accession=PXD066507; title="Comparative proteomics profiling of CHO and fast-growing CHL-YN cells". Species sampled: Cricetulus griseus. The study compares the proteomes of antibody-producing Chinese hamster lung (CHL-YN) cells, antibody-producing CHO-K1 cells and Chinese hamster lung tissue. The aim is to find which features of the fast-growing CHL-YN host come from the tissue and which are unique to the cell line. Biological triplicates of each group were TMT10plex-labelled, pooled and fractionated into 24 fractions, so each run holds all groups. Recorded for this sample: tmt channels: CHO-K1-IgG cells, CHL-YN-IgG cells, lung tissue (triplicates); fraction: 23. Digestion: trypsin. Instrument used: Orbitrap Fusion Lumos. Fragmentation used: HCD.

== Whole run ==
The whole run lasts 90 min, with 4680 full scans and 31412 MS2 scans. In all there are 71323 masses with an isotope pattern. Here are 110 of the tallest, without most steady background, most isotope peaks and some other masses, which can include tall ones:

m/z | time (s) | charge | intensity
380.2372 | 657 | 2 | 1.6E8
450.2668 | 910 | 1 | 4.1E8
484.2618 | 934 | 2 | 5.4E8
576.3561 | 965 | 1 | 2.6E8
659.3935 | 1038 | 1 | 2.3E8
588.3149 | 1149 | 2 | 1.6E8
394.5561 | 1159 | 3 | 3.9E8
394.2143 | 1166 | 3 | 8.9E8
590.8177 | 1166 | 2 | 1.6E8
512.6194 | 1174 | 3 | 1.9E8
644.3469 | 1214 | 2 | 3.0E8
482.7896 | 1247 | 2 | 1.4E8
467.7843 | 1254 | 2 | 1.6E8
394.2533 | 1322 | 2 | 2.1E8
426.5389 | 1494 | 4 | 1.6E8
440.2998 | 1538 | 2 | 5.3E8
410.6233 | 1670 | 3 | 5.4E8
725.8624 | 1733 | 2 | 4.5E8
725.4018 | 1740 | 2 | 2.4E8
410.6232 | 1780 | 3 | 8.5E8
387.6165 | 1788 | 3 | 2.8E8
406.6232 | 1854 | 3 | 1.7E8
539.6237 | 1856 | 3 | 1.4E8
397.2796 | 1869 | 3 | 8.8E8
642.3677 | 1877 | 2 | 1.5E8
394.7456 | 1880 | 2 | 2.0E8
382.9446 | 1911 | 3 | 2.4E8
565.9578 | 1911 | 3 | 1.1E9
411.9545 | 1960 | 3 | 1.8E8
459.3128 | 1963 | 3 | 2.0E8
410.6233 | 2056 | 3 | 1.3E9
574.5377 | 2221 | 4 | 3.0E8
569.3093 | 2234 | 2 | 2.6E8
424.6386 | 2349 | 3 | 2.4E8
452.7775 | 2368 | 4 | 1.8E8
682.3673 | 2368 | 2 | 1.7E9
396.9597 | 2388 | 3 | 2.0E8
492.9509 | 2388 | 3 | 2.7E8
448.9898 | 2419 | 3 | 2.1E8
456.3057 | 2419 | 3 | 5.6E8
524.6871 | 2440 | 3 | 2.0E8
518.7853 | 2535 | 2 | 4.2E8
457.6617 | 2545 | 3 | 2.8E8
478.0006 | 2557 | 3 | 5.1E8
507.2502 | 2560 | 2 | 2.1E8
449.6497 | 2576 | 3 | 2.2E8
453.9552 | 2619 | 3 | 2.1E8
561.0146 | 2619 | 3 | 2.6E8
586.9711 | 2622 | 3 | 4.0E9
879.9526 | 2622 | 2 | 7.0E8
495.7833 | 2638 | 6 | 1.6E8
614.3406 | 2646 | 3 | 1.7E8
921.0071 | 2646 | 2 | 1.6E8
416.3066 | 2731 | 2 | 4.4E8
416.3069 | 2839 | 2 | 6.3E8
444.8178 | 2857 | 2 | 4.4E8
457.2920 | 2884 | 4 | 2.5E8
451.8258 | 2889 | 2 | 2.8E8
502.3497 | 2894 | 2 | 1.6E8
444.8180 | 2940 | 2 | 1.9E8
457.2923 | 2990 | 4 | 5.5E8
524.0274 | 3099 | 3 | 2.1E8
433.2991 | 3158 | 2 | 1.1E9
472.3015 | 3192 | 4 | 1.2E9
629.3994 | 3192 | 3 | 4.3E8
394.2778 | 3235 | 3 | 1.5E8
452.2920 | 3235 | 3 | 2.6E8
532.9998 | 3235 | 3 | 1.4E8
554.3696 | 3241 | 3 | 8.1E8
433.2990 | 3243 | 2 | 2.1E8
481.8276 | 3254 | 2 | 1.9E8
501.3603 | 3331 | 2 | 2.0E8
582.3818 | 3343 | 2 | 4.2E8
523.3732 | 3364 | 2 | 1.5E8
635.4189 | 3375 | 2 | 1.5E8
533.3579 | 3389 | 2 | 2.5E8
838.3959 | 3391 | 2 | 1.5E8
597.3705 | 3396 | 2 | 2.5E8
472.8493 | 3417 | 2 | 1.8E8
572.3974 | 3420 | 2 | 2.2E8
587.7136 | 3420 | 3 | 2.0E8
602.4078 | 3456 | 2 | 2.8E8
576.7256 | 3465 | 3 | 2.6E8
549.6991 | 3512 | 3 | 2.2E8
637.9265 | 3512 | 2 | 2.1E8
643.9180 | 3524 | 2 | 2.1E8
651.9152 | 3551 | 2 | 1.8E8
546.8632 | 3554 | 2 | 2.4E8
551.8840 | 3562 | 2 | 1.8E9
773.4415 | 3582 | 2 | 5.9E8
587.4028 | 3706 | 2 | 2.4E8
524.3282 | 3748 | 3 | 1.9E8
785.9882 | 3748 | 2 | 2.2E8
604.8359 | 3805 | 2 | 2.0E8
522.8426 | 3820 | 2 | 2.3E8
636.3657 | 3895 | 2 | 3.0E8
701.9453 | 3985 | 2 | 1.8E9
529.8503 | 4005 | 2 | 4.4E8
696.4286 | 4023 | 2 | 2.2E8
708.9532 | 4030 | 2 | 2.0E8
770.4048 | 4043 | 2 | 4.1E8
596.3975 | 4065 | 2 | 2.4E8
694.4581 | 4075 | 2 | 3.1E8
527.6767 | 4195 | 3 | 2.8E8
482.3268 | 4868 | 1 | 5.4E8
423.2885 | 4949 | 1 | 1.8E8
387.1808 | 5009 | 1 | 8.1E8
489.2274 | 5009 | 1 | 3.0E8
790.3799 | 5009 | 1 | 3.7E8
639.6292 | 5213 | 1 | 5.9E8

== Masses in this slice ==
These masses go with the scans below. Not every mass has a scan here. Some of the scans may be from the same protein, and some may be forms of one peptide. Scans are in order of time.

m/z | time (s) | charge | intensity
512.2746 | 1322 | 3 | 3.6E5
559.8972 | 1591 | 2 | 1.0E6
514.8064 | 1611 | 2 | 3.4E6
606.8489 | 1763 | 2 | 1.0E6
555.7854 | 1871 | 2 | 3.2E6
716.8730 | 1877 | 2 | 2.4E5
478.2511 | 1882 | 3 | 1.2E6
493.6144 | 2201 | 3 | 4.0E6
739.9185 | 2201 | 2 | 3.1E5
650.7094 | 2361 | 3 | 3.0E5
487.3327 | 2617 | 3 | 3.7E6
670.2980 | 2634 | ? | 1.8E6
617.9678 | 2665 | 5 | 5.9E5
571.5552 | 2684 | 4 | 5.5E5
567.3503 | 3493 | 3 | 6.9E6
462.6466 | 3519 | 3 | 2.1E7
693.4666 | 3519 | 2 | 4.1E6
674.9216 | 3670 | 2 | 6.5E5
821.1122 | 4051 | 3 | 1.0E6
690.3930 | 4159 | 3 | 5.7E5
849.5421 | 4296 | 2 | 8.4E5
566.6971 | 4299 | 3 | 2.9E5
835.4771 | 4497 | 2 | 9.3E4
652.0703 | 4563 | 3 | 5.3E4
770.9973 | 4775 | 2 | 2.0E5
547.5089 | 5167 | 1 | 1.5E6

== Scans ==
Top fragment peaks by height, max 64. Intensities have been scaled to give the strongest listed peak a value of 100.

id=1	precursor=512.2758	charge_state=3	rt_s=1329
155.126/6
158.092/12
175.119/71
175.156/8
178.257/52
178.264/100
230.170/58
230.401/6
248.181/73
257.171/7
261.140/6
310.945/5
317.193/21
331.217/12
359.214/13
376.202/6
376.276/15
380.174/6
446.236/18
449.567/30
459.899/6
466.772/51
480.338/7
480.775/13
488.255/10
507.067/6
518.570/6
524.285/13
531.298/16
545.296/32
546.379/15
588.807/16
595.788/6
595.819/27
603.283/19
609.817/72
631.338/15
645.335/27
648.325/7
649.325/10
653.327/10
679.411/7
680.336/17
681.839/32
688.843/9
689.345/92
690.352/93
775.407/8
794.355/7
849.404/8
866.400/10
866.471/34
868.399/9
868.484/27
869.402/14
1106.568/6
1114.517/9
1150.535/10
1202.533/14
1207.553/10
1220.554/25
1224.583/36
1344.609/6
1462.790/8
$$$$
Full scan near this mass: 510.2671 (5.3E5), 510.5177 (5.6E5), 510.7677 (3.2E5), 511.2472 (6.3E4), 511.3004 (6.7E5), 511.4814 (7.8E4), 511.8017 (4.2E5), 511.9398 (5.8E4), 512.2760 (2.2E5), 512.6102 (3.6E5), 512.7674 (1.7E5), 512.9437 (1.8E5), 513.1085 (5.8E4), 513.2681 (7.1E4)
Peptide call: (tmt)-EEDK(tmt)EEAAR
Match probability: 0.99
Source protein: Lymphocyte-specific protein 1 (H671_3g9698, A0A061I9L6)
Fragment assignments: 175.119 = y1, 317.193 = y3, 446.236 = y4, 466.772 = y6^2+, 524.285 = y7^2+, 588.807 = y8^2+, 359.214 = b1, 488.255 = b2, 603.283 = b3, 480.775 = b4^2+, 545.296 = b5^2+, 609.817 = b6^2+, 645.335 = b7^2+, 158.092 = y1-NH3, 331.217 = a1, 230.170 = cleaved tag

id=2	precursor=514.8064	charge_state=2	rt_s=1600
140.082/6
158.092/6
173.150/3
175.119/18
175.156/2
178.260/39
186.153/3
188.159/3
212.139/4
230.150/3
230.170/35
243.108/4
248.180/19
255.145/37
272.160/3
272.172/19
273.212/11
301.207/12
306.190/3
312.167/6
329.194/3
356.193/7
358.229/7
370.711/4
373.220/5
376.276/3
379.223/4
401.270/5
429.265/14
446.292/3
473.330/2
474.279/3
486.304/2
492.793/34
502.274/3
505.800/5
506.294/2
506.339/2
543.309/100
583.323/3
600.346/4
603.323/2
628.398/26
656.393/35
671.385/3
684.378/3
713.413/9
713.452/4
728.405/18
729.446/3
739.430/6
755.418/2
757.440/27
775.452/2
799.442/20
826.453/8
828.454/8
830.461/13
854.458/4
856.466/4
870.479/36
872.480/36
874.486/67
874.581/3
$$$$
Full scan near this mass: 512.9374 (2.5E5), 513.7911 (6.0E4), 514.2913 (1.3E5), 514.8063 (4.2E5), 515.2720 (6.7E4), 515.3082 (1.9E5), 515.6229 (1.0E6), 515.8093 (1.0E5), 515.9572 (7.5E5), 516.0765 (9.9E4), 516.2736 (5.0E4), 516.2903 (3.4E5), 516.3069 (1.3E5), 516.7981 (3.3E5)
Peptide call: (tmt)-AGANITPR
Match probability: 0.99
Source protein: Serine/threonine-protein kinase PLK (Plk1, G3IN30)
Fragment assignments: 175.119 = y1, 272.172 = y2, 373.220 = y3, 486.304 = y4, 600.346 = y5, 671.385 = y6, 728.405 = y7, 301.207 = b1, 358.229 = b2, 429.265 = b3, 543.309 = b4, 656.393 = b5, 757.440 = b6, 158.092 = y1-NH3, 255.145 = y2-NH3, 356.193 = y3-NH3, 583.323 = y5-NH3, 739.430 = b6-H2O, 273.212 = a1, 401.270 = a3, 628.398 = a5, 729.446 = a6, 505.800 = prec-H2O^2+, 506.294 = prec-NH3^2+, 243.108 = internal-GAN, 230.170 = cleaved tag

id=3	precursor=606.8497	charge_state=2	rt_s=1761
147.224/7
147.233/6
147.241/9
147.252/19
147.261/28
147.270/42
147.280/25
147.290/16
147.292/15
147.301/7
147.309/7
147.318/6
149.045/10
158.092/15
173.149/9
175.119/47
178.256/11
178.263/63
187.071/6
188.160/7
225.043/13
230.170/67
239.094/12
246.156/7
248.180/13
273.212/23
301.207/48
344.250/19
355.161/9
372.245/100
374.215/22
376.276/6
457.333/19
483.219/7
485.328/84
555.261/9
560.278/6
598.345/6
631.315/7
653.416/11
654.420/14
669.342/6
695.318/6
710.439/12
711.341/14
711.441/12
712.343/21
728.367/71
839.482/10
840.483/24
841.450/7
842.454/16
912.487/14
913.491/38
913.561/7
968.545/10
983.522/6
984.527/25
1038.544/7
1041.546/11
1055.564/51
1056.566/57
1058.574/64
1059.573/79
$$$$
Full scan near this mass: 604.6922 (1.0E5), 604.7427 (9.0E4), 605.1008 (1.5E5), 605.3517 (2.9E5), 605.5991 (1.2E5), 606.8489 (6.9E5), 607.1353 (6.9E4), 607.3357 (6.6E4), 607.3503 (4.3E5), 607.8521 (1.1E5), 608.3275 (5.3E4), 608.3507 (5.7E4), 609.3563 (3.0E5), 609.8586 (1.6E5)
Peptide call: (tmt)-AAIPAGEQAR
Match probability: 0.99
Source protein: Mitochondrial dynamics protein MID51 (Mief1, A0A8C2MG40)
Fragment assignments: 175.119 = y1, 246.156 = y2, 374.215 = y3, 560.278 = y5, 631.315 = y6, 728.367 = y7, 841.450 = y8, 912.487 = y9, 301.207 = b1, 372.245 = b2, 485.328 = b3, 653.416 = b5, 710.439 = b6, 839.482 = b7, 158.092 = y1-NH3, 711.341 = y7-NH3, 273.212 = a1, 344.250 = a2, 457.333 = a3, 355.161 = internal-PAGE, 483.219 = internal-PAGEQ, 230.170 = cleaved tag

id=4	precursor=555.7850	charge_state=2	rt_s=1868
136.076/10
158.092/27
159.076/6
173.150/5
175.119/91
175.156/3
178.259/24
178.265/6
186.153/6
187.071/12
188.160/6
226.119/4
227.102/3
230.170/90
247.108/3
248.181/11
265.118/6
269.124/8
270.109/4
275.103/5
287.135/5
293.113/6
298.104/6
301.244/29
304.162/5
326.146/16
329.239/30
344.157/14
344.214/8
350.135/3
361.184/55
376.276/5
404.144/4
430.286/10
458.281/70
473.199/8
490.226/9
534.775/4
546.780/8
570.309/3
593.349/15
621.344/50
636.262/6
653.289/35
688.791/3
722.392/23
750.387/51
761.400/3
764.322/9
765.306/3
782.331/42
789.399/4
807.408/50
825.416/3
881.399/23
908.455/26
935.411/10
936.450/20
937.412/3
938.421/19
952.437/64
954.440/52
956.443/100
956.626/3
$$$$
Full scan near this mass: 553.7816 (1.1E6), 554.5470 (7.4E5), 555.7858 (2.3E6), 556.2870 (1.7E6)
Peptide call: (tmt)-VEYEGER
Match probability: 0.99
Source protein: Serine/threonine-protein kinase PLK (Plk1, G3IN30)
Fragment assignments: 175.119 = y1, 304.162 = y2, 361.184 = y3, 490.226 = y4, 653.289 = y5, 782.331 = y6, 329.239 = b1, 458.281 = b2, 621.344 = b3, 750.387 = b4, 807.408 = b5, 936.450 = b6, 158.092 = y1-NH3, 287.135 = y2-NH3, 344.157 = y3-NH3, 473.199 = y4-NH3, 636.262 = y5-NH3, 764.322 = y6-H2O, 765.306 = y6-NH3, 789.399 = b5-H2O, 301.244 = a1, 430.286 = a2, 593.349 = a3, 722.392 = a4, 908.455 = a6, 546.780 = prec-H2O^2+, 159.076 = internal-EG-CO, 187.071 = internal-EG, 265.118 = internal-EY-CO, 275.103 = internal-EY-H2O, 293.113 = internal-EY, 350.135 = internal-YEG, 136.076 = immonium Y, 230.170 = cleaved tag

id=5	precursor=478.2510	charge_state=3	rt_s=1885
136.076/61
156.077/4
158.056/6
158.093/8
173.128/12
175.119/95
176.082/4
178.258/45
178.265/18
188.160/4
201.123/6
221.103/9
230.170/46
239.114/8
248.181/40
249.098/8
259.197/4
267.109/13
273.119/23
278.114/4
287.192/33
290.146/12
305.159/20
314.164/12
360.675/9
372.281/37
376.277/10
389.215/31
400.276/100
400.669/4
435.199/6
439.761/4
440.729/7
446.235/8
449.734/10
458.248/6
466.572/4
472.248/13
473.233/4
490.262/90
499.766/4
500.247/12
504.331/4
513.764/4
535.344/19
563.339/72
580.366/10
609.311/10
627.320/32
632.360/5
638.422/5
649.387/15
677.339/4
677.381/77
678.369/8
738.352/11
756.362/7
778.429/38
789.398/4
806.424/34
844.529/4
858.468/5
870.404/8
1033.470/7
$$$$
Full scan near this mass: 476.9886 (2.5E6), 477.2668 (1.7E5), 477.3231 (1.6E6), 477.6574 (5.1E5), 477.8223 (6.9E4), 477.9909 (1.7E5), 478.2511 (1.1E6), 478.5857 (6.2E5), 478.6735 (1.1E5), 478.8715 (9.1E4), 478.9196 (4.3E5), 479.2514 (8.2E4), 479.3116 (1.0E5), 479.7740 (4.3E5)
Peptide call: (tmt)-GLYNEHTVDR
Match probability: 0.99
Source protein: RNA demethylase ALKBH5 (Alkbh5, A0A8C2LLG2)
Fragment assignments: 175.119 = y1, 290.146 = y2, 389.215 = y3, 490.262 = y4, 627.320 = y5, 314.164 = y5^2+, 756.362 = y6, 870.404 = y7, 1033.470 = y8, 287.192 = b1, 400.276 = b2, 563.339 = b3, 677.381 = b4, 806.424 = b5, 472.248 = b6^2+, 158.093 = y1-NH3, 273.119 = y2-NH3, 473.233 = y4-NH3, 609.311 = y5-H2O, 305.159 = y5-H2O^2+, 738.352 = y6-H2O, 789.398 = b5-NH3, 513.764 = b7-H2O^2+, 259.197 = a1, 372.281 = a2, 535.344 = a3, 649.387 = a4, 778.429 = a5, 173.128 = internal-TV-CO, 201.123 = internal-TV, 221.103 = internal-HT-H2O, 239.114 = internal-HT, 249.098 = internal-EH-H2O, 267.109 = internal-EH, 278.114 = internal-YN, 136.076 = immonium Y, 230.170 = cleaved tag

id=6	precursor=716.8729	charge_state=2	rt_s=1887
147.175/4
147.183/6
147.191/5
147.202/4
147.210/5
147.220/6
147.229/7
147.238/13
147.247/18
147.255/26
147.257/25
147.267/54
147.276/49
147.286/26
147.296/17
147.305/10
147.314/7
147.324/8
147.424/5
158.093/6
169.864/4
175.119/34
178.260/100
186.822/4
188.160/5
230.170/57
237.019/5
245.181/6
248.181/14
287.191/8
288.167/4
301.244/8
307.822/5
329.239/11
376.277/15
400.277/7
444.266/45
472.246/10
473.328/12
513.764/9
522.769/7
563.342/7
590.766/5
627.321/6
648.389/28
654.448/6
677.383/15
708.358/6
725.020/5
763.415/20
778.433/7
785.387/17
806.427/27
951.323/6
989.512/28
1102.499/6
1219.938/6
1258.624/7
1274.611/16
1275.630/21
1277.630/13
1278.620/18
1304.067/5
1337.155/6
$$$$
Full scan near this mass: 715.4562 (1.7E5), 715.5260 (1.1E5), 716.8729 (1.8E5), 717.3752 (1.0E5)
Same neutral mass as scan 5, at another charge and at about the same time. Recurring here: that scan's b1, b2, b3, b4, b5, b6^2+, y1 and y5.
Peptide call: (tmt)-GLYNEHTVDR
Match probability: 0.99
Source protein: RNA demethylase ALKBH5 (Alkbh5, A0A8C2LLG2)
Fragment assignments: 175.119 = y1, 627.321 = y5, 287.191 = b1, 400.277 = b2, 563.342 = b3, 677.383 = b4, 806.427 = b5, 472.246 = b6^2+, 522.769 = b7^2+, 1258.624 = b9, 158.093 = y1-NH3, 513.764 = b7-H2O^2+, 778.433 = a5, 708.358 = prec-NH3^2+, 230.170 = cleaved tag

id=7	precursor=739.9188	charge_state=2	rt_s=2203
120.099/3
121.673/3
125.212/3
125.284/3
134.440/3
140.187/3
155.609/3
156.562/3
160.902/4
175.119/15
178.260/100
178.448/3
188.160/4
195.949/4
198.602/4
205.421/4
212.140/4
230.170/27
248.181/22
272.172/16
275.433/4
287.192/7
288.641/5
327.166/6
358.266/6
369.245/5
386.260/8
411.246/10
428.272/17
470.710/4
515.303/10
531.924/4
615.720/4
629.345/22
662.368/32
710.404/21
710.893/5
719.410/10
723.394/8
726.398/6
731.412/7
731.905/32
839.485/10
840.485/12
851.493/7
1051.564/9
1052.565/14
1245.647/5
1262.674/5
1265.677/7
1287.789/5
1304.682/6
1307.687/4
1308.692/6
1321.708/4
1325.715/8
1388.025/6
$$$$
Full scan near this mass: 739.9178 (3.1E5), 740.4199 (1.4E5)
Peptide call: (tmt)-GVENPLPDRPR
Match probability: 0.99
Source protein: Serine/threonine-protein kinase PLK (Plk1, G3IN30)
Fragment assignments: 175.119 = y1, 272.172 = y2, 428.272 = y3, 287.192 = b1, 386.260 = b2, 515.303 = b3, 629.345 = b4, 726.398 = b5, 839.485 = b6, 1051.564 = b8, 411.246 = y3-NH3, 358.266 = a2, 230.170 = cleaved tag

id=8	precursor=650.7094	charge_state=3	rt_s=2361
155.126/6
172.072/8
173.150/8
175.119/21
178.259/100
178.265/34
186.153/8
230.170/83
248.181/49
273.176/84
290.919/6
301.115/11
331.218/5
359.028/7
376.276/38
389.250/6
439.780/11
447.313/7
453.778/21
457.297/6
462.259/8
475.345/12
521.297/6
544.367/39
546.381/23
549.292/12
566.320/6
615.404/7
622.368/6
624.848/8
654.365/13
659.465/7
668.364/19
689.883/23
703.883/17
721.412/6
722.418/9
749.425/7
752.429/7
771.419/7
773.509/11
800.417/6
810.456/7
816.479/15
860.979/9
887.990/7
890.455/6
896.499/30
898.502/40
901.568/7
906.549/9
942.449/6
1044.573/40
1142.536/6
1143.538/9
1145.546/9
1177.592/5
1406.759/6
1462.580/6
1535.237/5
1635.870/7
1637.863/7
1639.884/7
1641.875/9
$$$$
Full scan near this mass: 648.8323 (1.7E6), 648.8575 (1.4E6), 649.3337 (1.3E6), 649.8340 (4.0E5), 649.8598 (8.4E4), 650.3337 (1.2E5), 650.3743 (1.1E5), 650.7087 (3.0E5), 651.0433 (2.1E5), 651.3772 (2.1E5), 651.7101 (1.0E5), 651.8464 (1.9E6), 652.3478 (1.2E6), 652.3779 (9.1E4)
Peptide call: (tmt)-TMSK(tmt)PMGGSAPAK(tmt)
Match probability: 0.99
Source protein: Cytoskeleton-associated protein 5 (Ckap5, A0A8C2M2M6)
Fragment assignments: 376.276 = y1, 447.313 = y2, 544.367 = y3, 615.404 = y4, 816.479 = y7, 1044.573 = y9, 810.456 = y12^2+, 331.218 = b1, 462.259 = b2, 549.292 = b3, 906.549 = b4, 453.778 = b4^2+, 624.848 = b8^2+, 668.364 = b9^2+, 1406.759 = b10, 703.883 = b10^2+, 521.297 = a3, 230.170 = cleaved tag

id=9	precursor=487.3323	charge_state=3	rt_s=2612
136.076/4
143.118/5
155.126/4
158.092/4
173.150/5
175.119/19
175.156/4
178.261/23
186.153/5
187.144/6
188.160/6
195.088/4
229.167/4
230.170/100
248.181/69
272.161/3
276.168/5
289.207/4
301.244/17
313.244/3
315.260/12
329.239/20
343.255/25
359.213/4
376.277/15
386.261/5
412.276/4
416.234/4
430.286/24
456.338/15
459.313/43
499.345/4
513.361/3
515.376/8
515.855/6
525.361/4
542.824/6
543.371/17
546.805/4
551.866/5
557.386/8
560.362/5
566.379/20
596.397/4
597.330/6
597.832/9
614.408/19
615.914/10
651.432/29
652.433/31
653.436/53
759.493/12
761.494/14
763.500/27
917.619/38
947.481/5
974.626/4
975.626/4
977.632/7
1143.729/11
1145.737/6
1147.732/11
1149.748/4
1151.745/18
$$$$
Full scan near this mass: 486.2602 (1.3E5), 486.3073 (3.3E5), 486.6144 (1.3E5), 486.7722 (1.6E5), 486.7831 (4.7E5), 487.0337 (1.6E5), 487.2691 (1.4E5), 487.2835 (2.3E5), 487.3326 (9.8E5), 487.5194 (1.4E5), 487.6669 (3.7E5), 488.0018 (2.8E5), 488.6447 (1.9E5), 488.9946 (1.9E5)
Peptide call: (tmt)-VTIPSK(tmt)K(tmt)
Match probability: 0.55
Source protein: Mitochondrial ribonuclease P catalytic subunit (Prorp, A0A9J7G3S6), if the peptide is right
Fragment assignments: 376.277 = y1, 917.619 = y4, 459.313 = y4^2+, 515.855 = y5^2+, 566.379 = y6^2+, 329.239 = b1, 430.286 = b2, 543.371 = b3, 412.276 = b2-H2O, 525.361 = b3-H2O, 301.244 = a1, 515.376 = a3, 230.170 = cleaved tag

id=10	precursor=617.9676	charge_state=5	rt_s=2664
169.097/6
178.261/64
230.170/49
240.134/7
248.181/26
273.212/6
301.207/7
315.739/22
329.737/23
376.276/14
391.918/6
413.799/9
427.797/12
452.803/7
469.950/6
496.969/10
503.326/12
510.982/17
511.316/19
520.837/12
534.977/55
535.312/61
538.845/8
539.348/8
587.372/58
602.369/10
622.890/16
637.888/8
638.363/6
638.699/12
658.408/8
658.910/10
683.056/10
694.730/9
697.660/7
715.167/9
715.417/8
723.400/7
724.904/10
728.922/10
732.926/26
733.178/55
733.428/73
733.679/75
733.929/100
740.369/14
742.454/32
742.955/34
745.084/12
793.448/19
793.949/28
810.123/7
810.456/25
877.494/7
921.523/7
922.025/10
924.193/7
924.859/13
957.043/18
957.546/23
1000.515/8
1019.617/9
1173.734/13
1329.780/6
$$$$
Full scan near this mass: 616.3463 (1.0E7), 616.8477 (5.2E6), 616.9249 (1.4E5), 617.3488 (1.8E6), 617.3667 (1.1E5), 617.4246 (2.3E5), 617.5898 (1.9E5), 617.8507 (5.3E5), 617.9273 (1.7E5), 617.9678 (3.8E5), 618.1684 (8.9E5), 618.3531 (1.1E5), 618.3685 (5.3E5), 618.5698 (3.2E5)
Peptide call: (tmt)-AK(tmt)PVWYAGRDPAAAPATGNK(tmt)K(tmt)
Match probability: 0.99
Source protein: 2-oxoglutarate dehydrogenase complex component E1 (H671_1g1694, A0A061IPE2)
Fragment assignments: 376.276 = y1, 452.803 = y4^2+, 503.326 = y5^2+, 538.845 = y6^2+, 1173.734 = y7, 587.372 = y7^2+, 391.918 = y7^3+, 622.890 = y8^2+, 658.408 = y9^2+, 742.454 = y11^2+, 810.123 = y19^3+, 301.207 = b1, 329.737 = b2^2+, 427.797 = b4^2+, 520.837 = b5^2+, 602.369 = b6^2+, 637.888 = b7^2+, 534.977 = b10^3+, 921.523 = b13^2+, 957.043 = b14^2+, 638.363 = b14^3+, 793.448 = b10-NH3^2+, 877.494 = b12-NH3^2+, 273.212 = a1, 240.134 = internal-PAA, 230.170 = cleaved tag, 535.312 = b10^3+ iso1, 539.348 = y6^2+ iso1, 638.699 = b14^3+ iso1, 658.910 = y9^2+ iso1, 742.955 = y11^2+ iso1, 793.949 = b10-NH3^2+ iso1, 922.025 = b13^2+ iso1, 957.546 = b14^2+ iso1

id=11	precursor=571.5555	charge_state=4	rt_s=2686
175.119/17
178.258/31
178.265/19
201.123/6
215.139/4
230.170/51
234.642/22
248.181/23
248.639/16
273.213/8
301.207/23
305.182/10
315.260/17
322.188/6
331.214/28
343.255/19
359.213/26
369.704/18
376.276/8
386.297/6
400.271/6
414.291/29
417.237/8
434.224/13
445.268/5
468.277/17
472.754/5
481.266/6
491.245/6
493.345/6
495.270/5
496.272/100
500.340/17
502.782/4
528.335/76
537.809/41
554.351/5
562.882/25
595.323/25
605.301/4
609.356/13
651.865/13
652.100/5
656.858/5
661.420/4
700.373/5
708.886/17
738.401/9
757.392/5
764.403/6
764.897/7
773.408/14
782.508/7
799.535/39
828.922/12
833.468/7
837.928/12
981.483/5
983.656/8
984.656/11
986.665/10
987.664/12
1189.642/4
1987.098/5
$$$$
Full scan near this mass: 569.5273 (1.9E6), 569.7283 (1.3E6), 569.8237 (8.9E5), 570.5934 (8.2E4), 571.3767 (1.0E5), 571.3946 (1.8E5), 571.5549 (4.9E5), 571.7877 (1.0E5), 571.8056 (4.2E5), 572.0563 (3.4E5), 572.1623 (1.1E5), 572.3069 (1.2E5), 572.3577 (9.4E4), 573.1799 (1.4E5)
Peptide call: (tmt)-EHLEENLDLQGDK(tmt)ER
Match probability: 0.99
Source protein: PH and SEC7 domain-containing protein 3 (I79_006071, G3H6V0)
Fragment assignments: 175.119 = y1, 661.420 = y3, 331.214 = y3^2+, 833.468 = y5, 417.237 = y5^2+, 481.266 = y6^2+, 537.809 = y7^2+, 1189.642 = y8, 595.323 = y8^2+, 651.865 = y9^2+, 708.886 = y10^2+, 773.408 = y11^2+, 837.928 = y12^2+, 359.213 = b1, 496.272 = b2, 248.639 = b2^2+, 609.356 = b3, 305.182 = b3^2+, 738.401 = b4, 369.704 = b4^2+, 434.224 = b5^2+, 981.483 = b6, 491.245 = b6^2+, 605.301 = b8^2+, 472.754 = y6-NH3^2+, 700.373 = y10-NH3^2+, 764.403 = y11-H2O^2+, 764.897 = y11-NH3^2+, 828.922 = y12-H2O^2+, 468.277 = a2, 230.170 = cleaved tag

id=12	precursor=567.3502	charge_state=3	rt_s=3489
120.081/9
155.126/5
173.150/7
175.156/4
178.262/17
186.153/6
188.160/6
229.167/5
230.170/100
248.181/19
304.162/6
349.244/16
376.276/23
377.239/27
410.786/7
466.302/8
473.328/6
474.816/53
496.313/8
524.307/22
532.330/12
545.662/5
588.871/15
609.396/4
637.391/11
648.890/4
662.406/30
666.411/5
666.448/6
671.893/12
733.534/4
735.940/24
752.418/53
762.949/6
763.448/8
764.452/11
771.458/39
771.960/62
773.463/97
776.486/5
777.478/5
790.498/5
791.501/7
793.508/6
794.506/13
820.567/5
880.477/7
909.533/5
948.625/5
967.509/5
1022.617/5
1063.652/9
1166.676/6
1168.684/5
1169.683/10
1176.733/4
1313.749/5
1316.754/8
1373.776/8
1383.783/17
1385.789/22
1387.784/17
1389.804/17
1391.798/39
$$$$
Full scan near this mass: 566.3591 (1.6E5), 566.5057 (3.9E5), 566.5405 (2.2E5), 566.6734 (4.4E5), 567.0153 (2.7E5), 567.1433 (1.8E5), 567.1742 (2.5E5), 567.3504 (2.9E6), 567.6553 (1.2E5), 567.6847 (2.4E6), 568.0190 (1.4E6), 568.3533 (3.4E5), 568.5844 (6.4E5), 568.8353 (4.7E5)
Peptide call: (tmt)-FFLDQSK(tmt)K(tmt)
Match probability: 0.99
Source protein: histone acetyltransferase (H671_7g18510, A0A061HXP4)
Fragment assignments: 376.276 = y1, 733.534 = y2, 820.567 = y3, 410.786 = y3^2+, 948.625 = y4, 474.816 = y4^2+, 1063.652 = y5, 532.330 = y5^2+, 1176.733 = y6, 588.871 = y6^2+, 662.406 = y7^2+, 377.239 = b1, 524.307 = b2, 637.391 = b3, 752.418 = b4, 880.477 = b5, 967.509 = b6, 466.302 = y4-NH3^2+, 349.244 = a1, 496.313 = a2, 609.396 = a3, 120.081 = immonium F, 230.170 = cleaved tag

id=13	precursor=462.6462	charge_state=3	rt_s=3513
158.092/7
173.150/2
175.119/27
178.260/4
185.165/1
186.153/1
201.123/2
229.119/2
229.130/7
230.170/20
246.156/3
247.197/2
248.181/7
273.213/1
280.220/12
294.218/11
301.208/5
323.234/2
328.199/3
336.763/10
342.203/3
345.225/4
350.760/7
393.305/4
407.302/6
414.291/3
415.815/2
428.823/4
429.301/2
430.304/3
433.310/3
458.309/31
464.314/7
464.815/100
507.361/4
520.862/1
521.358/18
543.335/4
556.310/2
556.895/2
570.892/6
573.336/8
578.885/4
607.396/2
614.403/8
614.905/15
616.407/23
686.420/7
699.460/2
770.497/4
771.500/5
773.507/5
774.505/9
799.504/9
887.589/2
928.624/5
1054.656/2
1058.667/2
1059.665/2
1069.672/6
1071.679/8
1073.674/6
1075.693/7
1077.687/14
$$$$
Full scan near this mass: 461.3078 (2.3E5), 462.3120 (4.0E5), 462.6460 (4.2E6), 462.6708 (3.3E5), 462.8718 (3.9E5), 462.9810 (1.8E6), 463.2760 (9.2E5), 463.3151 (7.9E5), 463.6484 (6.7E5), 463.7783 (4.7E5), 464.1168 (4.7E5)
Peptide call: (tmt)-K(tmt)LLDIVAR
Match probability: 0.99
Source protein: histone acetyltransferase (H671_7g18510, A0A061HXP4)
Fragment assignments: 175.119 = y1, 246.156 = y2, 345.225 = y3, 458.309 = y4, 573.336 = y5, 686.420 = y6, 799.504 = y7, 294.218 = b1^2+, 350.760 = b2^2+, 407.302 = b3^2+, 928.624 = b4, 464.815 = b4^2+, 521.358 = b5^2+, 570.892 = b6^2+, 158.092 = y1-NH3, 229.130 = y2-NH3, 328.199 = y3-NH3, 556.310 = y5-NH3, 201.123 = internal-LD-CO, 229.119 = internal-LD, 342.203 = internal-LLD, 230.170 = cleaved tag

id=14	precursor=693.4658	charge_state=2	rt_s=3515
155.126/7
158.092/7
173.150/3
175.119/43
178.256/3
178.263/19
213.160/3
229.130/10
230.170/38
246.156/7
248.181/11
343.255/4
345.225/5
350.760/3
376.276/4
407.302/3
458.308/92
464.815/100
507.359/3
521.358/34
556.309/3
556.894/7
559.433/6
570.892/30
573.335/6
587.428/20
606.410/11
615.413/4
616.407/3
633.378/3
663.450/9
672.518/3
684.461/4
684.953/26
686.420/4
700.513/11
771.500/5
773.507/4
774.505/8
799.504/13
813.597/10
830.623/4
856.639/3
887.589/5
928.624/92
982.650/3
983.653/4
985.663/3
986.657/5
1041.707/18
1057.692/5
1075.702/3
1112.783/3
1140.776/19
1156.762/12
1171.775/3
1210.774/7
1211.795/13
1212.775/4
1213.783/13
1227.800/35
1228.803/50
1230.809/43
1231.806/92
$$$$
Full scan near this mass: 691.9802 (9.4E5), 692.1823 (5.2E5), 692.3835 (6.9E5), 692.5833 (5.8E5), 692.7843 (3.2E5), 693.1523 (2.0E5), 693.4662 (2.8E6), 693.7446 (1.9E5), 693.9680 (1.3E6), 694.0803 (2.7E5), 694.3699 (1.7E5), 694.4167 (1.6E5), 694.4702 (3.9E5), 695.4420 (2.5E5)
Same neutral mass as scan 13, in a different charge state and at about the same time. Recurring here: that scan's b6^2+, y1, y2, y3, y4, y5, y6 and y7.
Peptide call: (tmt)-K(tmt)LLDIVAR
Match probability: 0.99
Source protein: histone acetyltransferase (H671_7g18510, A0A061HXP4)
Fragment assignments: 175.119 = y1, 246.156 = y2, 345.225 = y3, 458.308 = y4, 573.335 = y5, 686.420 = y6, 799.504 = y7, 587.428 = b1, 700.513 = b2, 813.597 = b3, 928.624 = b4, 464.815 = b4^2+, 1041.707 = b5, 521.358 = b5^2+, 1140.776 = b6, 570.892 = b6^2+, 606.410 = b7^2+, 158.092 = y1-NH3, 229.130 = y2-NH3, 556.309 = y5-NH3, 559.433 = a1, 672.518 = a2, 1112.783 = a6, 684.461 = prec-H2O^2+, 684.953 = prec-NH3^2+, 213.160 = internal-IV, 230.170 = cleaved tag

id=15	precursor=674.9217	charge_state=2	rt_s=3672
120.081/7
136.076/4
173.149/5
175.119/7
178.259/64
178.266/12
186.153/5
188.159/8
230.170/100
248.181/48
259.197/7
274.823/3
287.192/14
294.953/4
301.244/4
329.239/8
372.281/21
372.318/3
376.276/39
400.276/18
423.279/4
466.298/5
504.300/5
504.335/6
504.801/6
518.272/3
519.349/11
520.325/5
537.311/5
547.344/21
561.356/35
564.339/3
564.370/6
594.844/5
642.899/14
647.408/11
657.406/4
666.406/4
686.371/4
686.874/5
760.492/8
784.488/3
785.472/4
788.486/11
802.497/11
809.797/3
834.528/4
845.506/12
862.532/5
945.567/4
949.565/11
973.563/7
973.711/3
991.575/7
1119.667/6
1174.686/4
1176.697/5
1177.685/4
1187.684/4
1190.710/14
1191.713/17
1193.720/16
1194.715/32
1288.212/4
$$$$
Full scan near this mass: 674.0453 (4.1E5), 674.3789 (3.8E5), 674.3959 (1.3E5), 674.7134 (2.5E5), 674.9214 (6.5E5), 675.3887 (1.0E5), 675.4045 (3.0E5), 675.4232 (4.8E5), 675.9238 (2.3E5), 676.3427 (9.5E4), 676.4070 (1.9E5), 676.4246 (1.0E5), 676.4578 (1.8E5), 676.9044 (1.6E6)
Peptide call: (tmt)-GLFQIGQK(tmt)
Match probability: 0.99
Source protein: DNA replication complex GINS protein PSF3 (Gins3, G3I2X6)
Fragment assignments: 376.276 = y1, 504.335 = y2, 561.356 = y3, 802.497 = y5, 949.565 = y6, 287.192 = b1, 400.276 = b2, 547.344 = b3, 788.486 = b5, 845.506 = b6, 973.563 = b7, 785.472 = y5-NH3, 259.197 = a1, 372.281 = a2, 519.349 = a3, 760.492 = a5, 945.567 = a7, 666.406 = prec-NH3^2+, 120.081 = immonium F, 230.170 = cleaved tag

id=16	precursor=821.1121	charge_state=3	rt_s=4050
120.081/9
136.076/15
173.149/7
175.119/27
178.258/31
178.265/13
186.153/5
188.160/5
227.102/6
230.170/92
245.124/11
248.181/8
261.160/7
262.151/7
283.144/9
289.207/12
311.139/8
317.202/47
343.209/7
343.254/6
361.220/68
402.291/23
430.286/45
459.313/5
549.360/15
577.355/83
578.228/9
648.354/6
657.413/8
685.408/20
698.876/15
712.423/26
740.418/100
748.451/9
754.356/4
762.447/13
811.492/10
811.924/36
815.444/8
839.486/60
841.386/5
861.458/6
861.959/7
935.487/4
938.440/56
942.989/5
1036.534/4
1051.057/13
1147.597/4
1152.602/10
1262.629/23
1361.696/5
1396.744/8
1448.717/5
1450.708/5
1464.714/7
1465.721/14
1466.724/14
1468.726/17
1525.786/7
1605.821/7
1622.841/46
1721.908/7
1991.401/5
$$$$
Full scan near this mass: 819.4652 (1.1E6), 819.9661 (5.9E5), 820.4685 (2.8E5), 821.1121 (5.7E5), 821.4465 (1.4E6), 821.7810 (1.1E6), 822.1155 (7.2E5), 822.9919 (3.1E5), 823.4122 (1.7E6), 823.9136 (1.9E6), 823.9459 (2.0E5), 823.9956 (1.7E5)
Peptide call: (tmt)-SIFYVPETK(tmt)PSMFDVSR
Match probability: 0.99
Source protein: histone acetyltransferase (H671_7g18510, A0A061HXP4)
Fragment assignments: 175.119 = y1, 262.151 = y2, 361.220 = y3, 754.356 = y6, 841.386 = y7, 938.440 = y8, 648.354 = y9^2+, 1396.744 = y10, 698.876 = y10^2+, 1525.786 = y11, 1622.841 = y12, 811.924 = y12^2+, 1721.908 = y13, 861.458 = y13^2+, 942.989 = y14^2+, 317.202 = b1, 430.286 = b2, 577.355 = b3, 740.418 = b4, 839.486 = b5, 762.447 = b9^2+, 1051.057 = b14^2+, 245.124 = y2-NH3, 343.209 = y3-H2O, 1605.821 = y12-NH3, 289.207 = a1, 402.291 = a2, 549.360 = a3, 712.423 = a4, 811.492 = a5, 227.102 = internal-PE, 261.160 = internal-IF, 283.144 = internal-FY-CO, 311.139 = internal-FY, 459.313 = internal-TK(tmt), 578.228 = internal-PSMFD, 685.408 = internal-PETK(tmt), 120.081 = immonium F, 136.076 = immonium Y, 230.170 = cleaved tag, 861.959 = y13^2+ iso1

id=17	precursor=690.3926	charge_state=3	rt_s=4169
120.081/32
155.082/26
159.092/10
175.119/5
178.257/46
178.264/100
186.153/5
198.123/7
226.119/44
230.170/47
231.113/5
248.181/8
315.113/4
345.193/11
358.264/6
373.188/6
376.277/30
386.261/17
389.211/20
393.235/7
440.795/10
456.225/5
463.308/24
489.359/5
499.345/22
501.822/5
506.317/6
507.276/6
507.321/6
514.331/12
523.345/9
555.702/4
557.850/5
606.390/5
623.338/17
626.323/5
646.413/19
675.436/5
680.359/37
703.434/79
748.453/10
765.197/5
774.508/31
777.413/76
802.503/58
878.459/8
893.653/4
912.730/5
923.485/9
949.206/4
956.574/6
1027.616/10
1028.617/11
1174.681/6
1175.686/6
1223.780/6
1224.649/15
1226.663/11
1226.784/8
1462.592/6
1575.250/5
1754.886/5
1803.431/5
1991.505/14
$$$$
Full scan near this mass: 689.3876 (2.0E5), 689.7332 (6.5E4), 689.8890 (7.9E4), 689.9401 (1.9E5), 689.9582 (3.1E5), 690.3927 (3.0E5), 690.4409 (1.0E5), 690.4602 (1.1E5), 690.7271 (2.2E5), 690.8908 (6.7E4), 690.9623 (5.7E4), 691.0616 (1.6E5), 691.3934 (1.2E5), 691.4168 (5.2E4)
Peptide call: no confident match

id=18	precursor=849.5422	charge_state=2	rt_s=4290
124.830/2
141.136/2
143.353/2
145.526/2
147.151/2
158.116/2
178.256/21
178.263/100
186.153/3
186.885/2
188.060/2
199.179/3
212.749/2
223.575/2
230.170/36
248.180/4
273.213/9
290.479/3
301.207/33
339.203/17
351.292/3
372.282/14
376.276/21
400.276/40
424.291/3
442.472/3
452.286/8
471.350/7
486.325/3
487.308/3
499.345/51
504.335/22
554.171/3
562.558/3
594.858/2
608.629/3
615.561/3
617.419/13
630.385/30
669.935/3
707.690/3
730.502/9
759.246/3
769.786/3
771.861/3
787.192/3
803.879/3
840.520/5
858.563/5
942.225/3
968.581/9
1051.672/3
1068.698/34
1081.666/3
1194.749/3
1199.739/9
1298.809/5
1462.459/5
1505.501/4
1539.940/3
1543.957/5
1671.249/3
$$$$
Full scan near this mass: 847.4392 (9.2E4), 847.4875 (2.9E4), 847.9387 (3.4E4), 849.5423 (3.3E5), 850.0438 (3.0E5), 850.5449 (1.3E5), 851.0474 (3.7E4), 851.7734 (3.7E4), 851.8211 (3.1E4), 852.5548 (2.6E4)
Peptide call: (tmt)-AVVMPLQLIQK(tmt)
Match probability: 0.99
Source protein: Kinesin-like protein (Kif22, A0A061IGS4)
Fragment assignments: 376.276 = y1, 504.335 = y2, 617.419 = y3, 730.502 = y4, 858.563 = y5, 486.325 = y6^2+, 1068.698 = y7, 1199.739 = y8, 1298.809 = y9, 301.207 = b1, 400.276 = b2, 499.345 = b3, 630.385 = b4, 840.520 = b6, 968.581 = b7, 1081.666 = b8, 1194.749 = b9, 487.308 = y2-NH3, 1051.672 = y7-NH3, 273.213 = a1, 372.282 = a2, 471.350 = a3, 339.203 = internal-PLQ, 452.286 = internal-PLQL, 230.170 = cleaved tag

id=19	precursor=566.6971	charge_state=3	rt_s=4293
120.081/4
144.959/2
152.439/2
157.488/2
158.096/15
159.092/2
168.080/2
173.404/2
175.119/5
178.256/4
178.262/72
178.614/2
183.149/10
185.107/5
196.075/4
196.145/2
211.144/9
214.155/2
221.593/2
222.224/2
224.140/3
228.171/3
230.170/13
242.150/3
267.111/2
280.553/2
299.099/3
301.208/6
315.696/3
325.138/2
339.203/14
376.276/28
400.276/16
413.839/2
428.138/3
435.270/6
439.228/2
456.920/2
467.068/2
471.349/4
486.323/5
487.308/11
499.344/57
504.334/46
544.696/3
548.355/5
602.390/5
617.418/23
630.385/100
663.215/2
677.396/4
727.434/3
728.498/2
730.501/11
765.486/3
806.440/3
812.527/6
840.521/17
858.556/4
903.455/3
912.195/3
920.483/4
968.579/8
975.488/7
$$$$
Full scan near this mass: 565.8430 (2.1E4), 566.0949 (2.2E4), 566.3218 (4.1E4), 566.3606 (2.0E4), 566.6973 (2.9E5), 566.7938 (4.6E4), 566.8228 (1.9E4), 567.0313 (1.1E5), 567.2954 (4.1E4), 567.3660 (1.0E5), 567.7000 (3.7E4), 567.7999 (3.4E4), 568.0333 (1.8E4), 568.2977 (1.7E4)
Same neutral mass as scan 18, at another charge and at about the same time. Recurring here: that scan's b6, b7, y1, y2, y3, y4, y5 and y6^2+.
Peptide call: (tmt)-AVVMPLQLIQK(tmt)
Match probability: 0.99
Source protein: Kinesin-like protein (Kif22, A0A061IGS4)
Fragment assignments: 376.276 = y1, 504.334 = y2, 617.418 = y3, 730.501 = y4, 858.556 = y5, 486.323 = y6^2+, 301.208 = b1, 400.276 = b2, 499.344 = b3, 630.385 = b4, 727.434 = b5, 840.521 = b6, 968.579 = b7, 487.308 = y2-NH3, 471.349 = a3, 602.390 = a4, 812.527 = a6, 183.149 = internal-PL-CO, 211.144 = internal-PL, 214.155 = internal-LQ-CO, 242.150 = internal-LQ, 339.203 = internal-PLQ, 230.170 = cleaved tag

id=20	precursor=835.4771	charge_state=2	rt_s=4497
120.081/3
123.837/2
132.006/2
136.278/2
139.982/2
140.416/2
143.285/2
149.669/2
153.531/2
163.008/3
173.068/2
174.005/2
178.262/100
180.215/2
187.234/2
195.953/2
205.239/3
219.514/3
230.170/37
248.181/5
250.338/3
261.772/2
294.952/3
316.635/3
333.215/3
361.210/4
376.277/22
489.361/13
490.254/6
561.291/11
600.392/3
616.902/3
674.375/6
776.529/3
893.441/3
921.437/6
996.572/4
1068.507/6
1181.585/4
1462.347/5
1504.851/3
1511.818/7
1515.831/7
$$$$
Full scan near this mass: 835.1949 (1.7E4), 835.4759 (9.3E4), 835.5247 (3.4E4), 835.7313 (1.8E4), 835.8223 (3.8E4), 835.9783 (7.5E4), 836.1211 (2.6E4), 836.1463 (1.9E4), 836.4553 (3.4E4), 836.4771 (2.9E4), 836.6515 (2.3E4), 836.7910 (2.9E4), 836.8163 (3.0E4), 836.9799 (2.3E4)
Peptide call: (tmt)-MEALSC(cam)FLIK(tmt)
Match probability: 0.99
Source protein: Protein TANC2 (Tanc1, G3H8L1)
Fragment assignments: 376.277 = y1, 489.361 = y2, 996.572 = y6, 361.210 = b1, 490.254 = b2, 561.291 = b3, 674.375 = b4, 921.437 = b6, 1068.507 = b7, 1181.585 = b8, 333.215 = a1, 893.441 = a6, 120.081 = immonium F, 230.170 = cleaved tag

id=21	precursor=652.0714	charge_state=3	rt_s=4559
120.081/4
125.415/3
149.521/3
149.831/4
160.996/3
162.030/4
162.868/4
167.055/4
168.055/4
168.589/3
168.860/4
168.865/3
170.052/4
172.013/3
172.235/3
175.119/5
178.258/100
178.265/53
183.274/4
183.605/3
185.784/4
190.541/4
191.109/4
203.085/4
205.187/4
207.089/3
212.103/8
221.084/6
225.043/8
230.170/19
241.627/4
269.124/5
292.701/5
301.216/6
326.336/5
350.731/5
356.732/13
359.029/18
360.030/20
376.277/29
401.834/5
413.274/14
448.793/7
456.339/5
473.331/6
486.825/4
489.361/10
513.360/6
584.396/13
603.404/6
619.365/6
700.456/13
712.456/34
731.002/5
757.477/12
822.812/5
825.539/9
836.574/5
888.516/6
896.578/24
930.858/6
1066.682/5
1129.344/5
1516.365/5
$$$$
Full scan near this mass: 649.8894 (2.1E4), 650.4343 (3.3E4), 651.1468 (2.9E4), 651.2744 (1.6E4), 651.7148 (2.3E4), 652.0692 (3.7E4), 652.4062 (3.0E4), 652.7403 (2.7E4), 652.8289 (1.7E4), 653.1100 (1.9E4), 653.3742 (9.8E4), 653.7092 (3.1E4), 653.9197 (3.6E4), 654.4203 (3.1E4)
Peptide call: (tmt)-ILQQLAVAMGPNIK(tmt)
Match probability: 0.99
Source protein: Cytoskeleton-associated protein 5 (Ckap5, A0A8C2M2M6)
Fragment assignments: 376.277 = y1, 489.361 = y2, 603.404 = y3, 700.456 = y4, 350.731 = y4^2+, 757.477 = y5, 888.516 = y6, 456.339 = b2, 584.396 = b3, 712.456 = b4, 825.539 = b5, 896.578 = b6, 1066.682 = b8, 269.124 = internal-GPN, 230.170 = cleaved tag

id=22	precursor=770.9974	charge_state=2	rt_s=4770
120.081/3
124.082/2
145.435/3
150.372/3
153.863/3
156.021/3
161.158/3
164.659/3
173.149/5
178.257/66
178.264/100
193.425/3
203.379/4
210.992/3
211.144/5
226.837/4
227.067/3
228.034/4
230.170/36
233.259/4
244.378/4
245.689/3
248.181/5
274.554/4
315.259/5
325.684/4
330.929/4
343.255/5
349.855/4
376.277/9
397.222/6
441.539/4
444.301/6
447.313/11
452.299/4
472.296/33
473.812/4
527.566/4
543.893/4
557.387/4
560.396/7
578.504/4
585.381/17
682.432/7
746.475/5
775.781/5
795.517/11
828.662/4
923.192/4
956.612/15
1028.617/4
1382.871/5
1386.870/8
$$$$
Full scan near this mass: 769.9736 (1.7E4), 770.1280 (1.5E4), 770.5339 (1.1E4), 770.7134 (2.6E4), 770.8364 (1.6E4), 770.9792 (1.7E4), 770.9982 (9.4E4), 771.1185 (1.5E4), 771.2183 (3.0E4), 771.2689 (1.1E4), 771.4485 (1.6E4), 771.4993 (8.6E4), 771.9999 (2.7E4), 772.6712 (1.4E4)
Peptide call: (tmt)-LELPLWLAK(tmt)
Match probability: 0.99
Source protein: DNA replication complex GINS protein PSF3 (Gins3, G3I2X6)
Fragment assignments: 376.277 = y1, 447.313 = y2, 560.396 = y3, 746.475 = y4, 956.612 = y6, 343.255 = b1, 472.296 = b2, 585.381 = b3, 682.432 = b4, 795.517 = b5, 315.259 = a1, 444.301 = a2, 557.387 = a3, 397.222 = internal-PLW, 230.170 = cleaved tag

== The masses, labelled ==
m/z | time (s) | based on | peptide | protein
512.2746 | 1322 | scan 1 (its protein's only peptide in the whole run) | (tmt)-EEDK(tmt)EEAAR | Lymphocyte-specific protein 1 (A0A061I9L6) (rests on one peptide)
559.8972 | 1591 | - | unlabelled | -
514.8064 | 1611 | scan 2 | (tmt)-AGANITPR | Plk1
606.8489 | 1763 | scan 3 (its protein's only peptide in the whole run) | (tmt)-AAIPAGEQAR | Mief1 (rests on one peptide)
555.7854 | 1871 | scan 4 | (tmt)-VEYEGER | Plk1
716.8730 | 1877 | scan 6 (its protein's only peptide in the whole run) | (tmt)-GLYNEHTVDR | Alkbh5 (rests on one peptide)
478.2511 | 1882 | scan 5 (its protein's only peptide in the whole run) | (tmt)-GLYNEHTVDR | Alkbh5 (rests on one peptide)
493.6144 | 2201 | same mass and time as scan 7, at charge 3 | (tmt)-GVENPLPDRPR | Plk1
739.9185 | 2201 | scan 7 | (tmt)-GVENPLPDRPR | Plk1
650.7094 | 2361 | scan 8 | (tmt)-TMSK(tmt)PMGGSAPAK(tmt) | Ckap5
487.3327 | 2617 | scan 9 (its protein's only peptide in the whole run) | (tmt)-VTIPSK(tmt)K(tmt) (uncertain) | Prorp, if the peptide is right (rests on one peptide)
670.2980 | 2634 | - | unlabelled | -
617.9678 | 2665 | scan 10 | (tmt)-AK(tmt)PVWYAGRDPAAAPATGNK(tmt)K(tmt) | 2-oxoglutarate dehydrogenase complex component E1 (A0A061IPE2)
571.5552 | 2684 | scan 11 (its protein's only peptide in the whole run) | (tmt)-EHLEENLDLQGDK(tmt)ER | PH and SEC7 domain-containing protein 3 (G3H6V0) (rests on one peptide)
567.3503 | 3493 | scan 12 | (tmt)-FFLDQSK(tmt)K(tmt) | histone acetyltransferase (A0A061HXP4)
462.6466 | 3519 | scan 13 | (tmt)-K(tmt)LLDIVAR | histone acetyltransferase (A0A061HXP4)
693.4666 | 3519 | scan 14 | (tmt)-K(tmt)LLDIVAR | histone acetyltransferase (A0A061HXP4)
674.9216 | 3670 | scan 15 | (tmt)-GLFQIGQK(tmt) | Gins3
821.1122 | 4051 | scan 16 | (tmt)-SIFYVPETK(tmt)PSMFDVSR | histone acetyltransferase (A0A061HXP4)
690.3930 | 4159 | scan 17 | unlabelled | -
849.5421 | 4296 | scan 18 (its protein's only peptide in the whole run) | (tmt)-AVVMPLQLIQK(tmt) | Kif22 (rests on one peptide)
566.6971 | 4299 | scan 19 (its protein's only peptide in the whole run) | (tmt)-AVVMPLQLIQK(tmt) | Kif22 (rests on one peptide)
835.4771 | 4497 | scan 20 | (tmt)-MEALSC(cam)FLIK(tmt) | Tanc1
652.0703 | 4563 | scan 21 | (tmt)-ILQQLAVAMGPNIK(tmt) | Ckap5
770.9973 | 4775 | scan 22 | (tmt)-LELPLWLAK(tmt) | Gins3
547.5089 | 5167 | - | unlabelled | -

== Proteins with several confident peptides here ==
- Scans 2, 4 and 7: 3 peptides of Serine/threonine-protein kinase PLK (Plk1, G3IN30). These scans cover residues 199-205, 344-354 and 491-498 of its 602 residues.
- Scans 8 and 21: 2 peptides of Cytoskeleton-associated protein 5 (Ckap5, A0A8C2M2M6). These scans cover residues 923-936 and 1090-1102 of its 2032 residues.
- Scans 12, 13, 14 and 16: 3 peptides of histone acetyltransferase (H671_7g18510, A0A061HXP4). These scans cover residues 1810-1817, 2052-2068 and 2136-2143 of its 2415 residues.
- Scans 15 and 22: 2 peptides of DNA replication complex GINS protein PSF3 (Gins3, G3I2X6). These scans cover residues 66-74 and 174-181 of its 216 residues.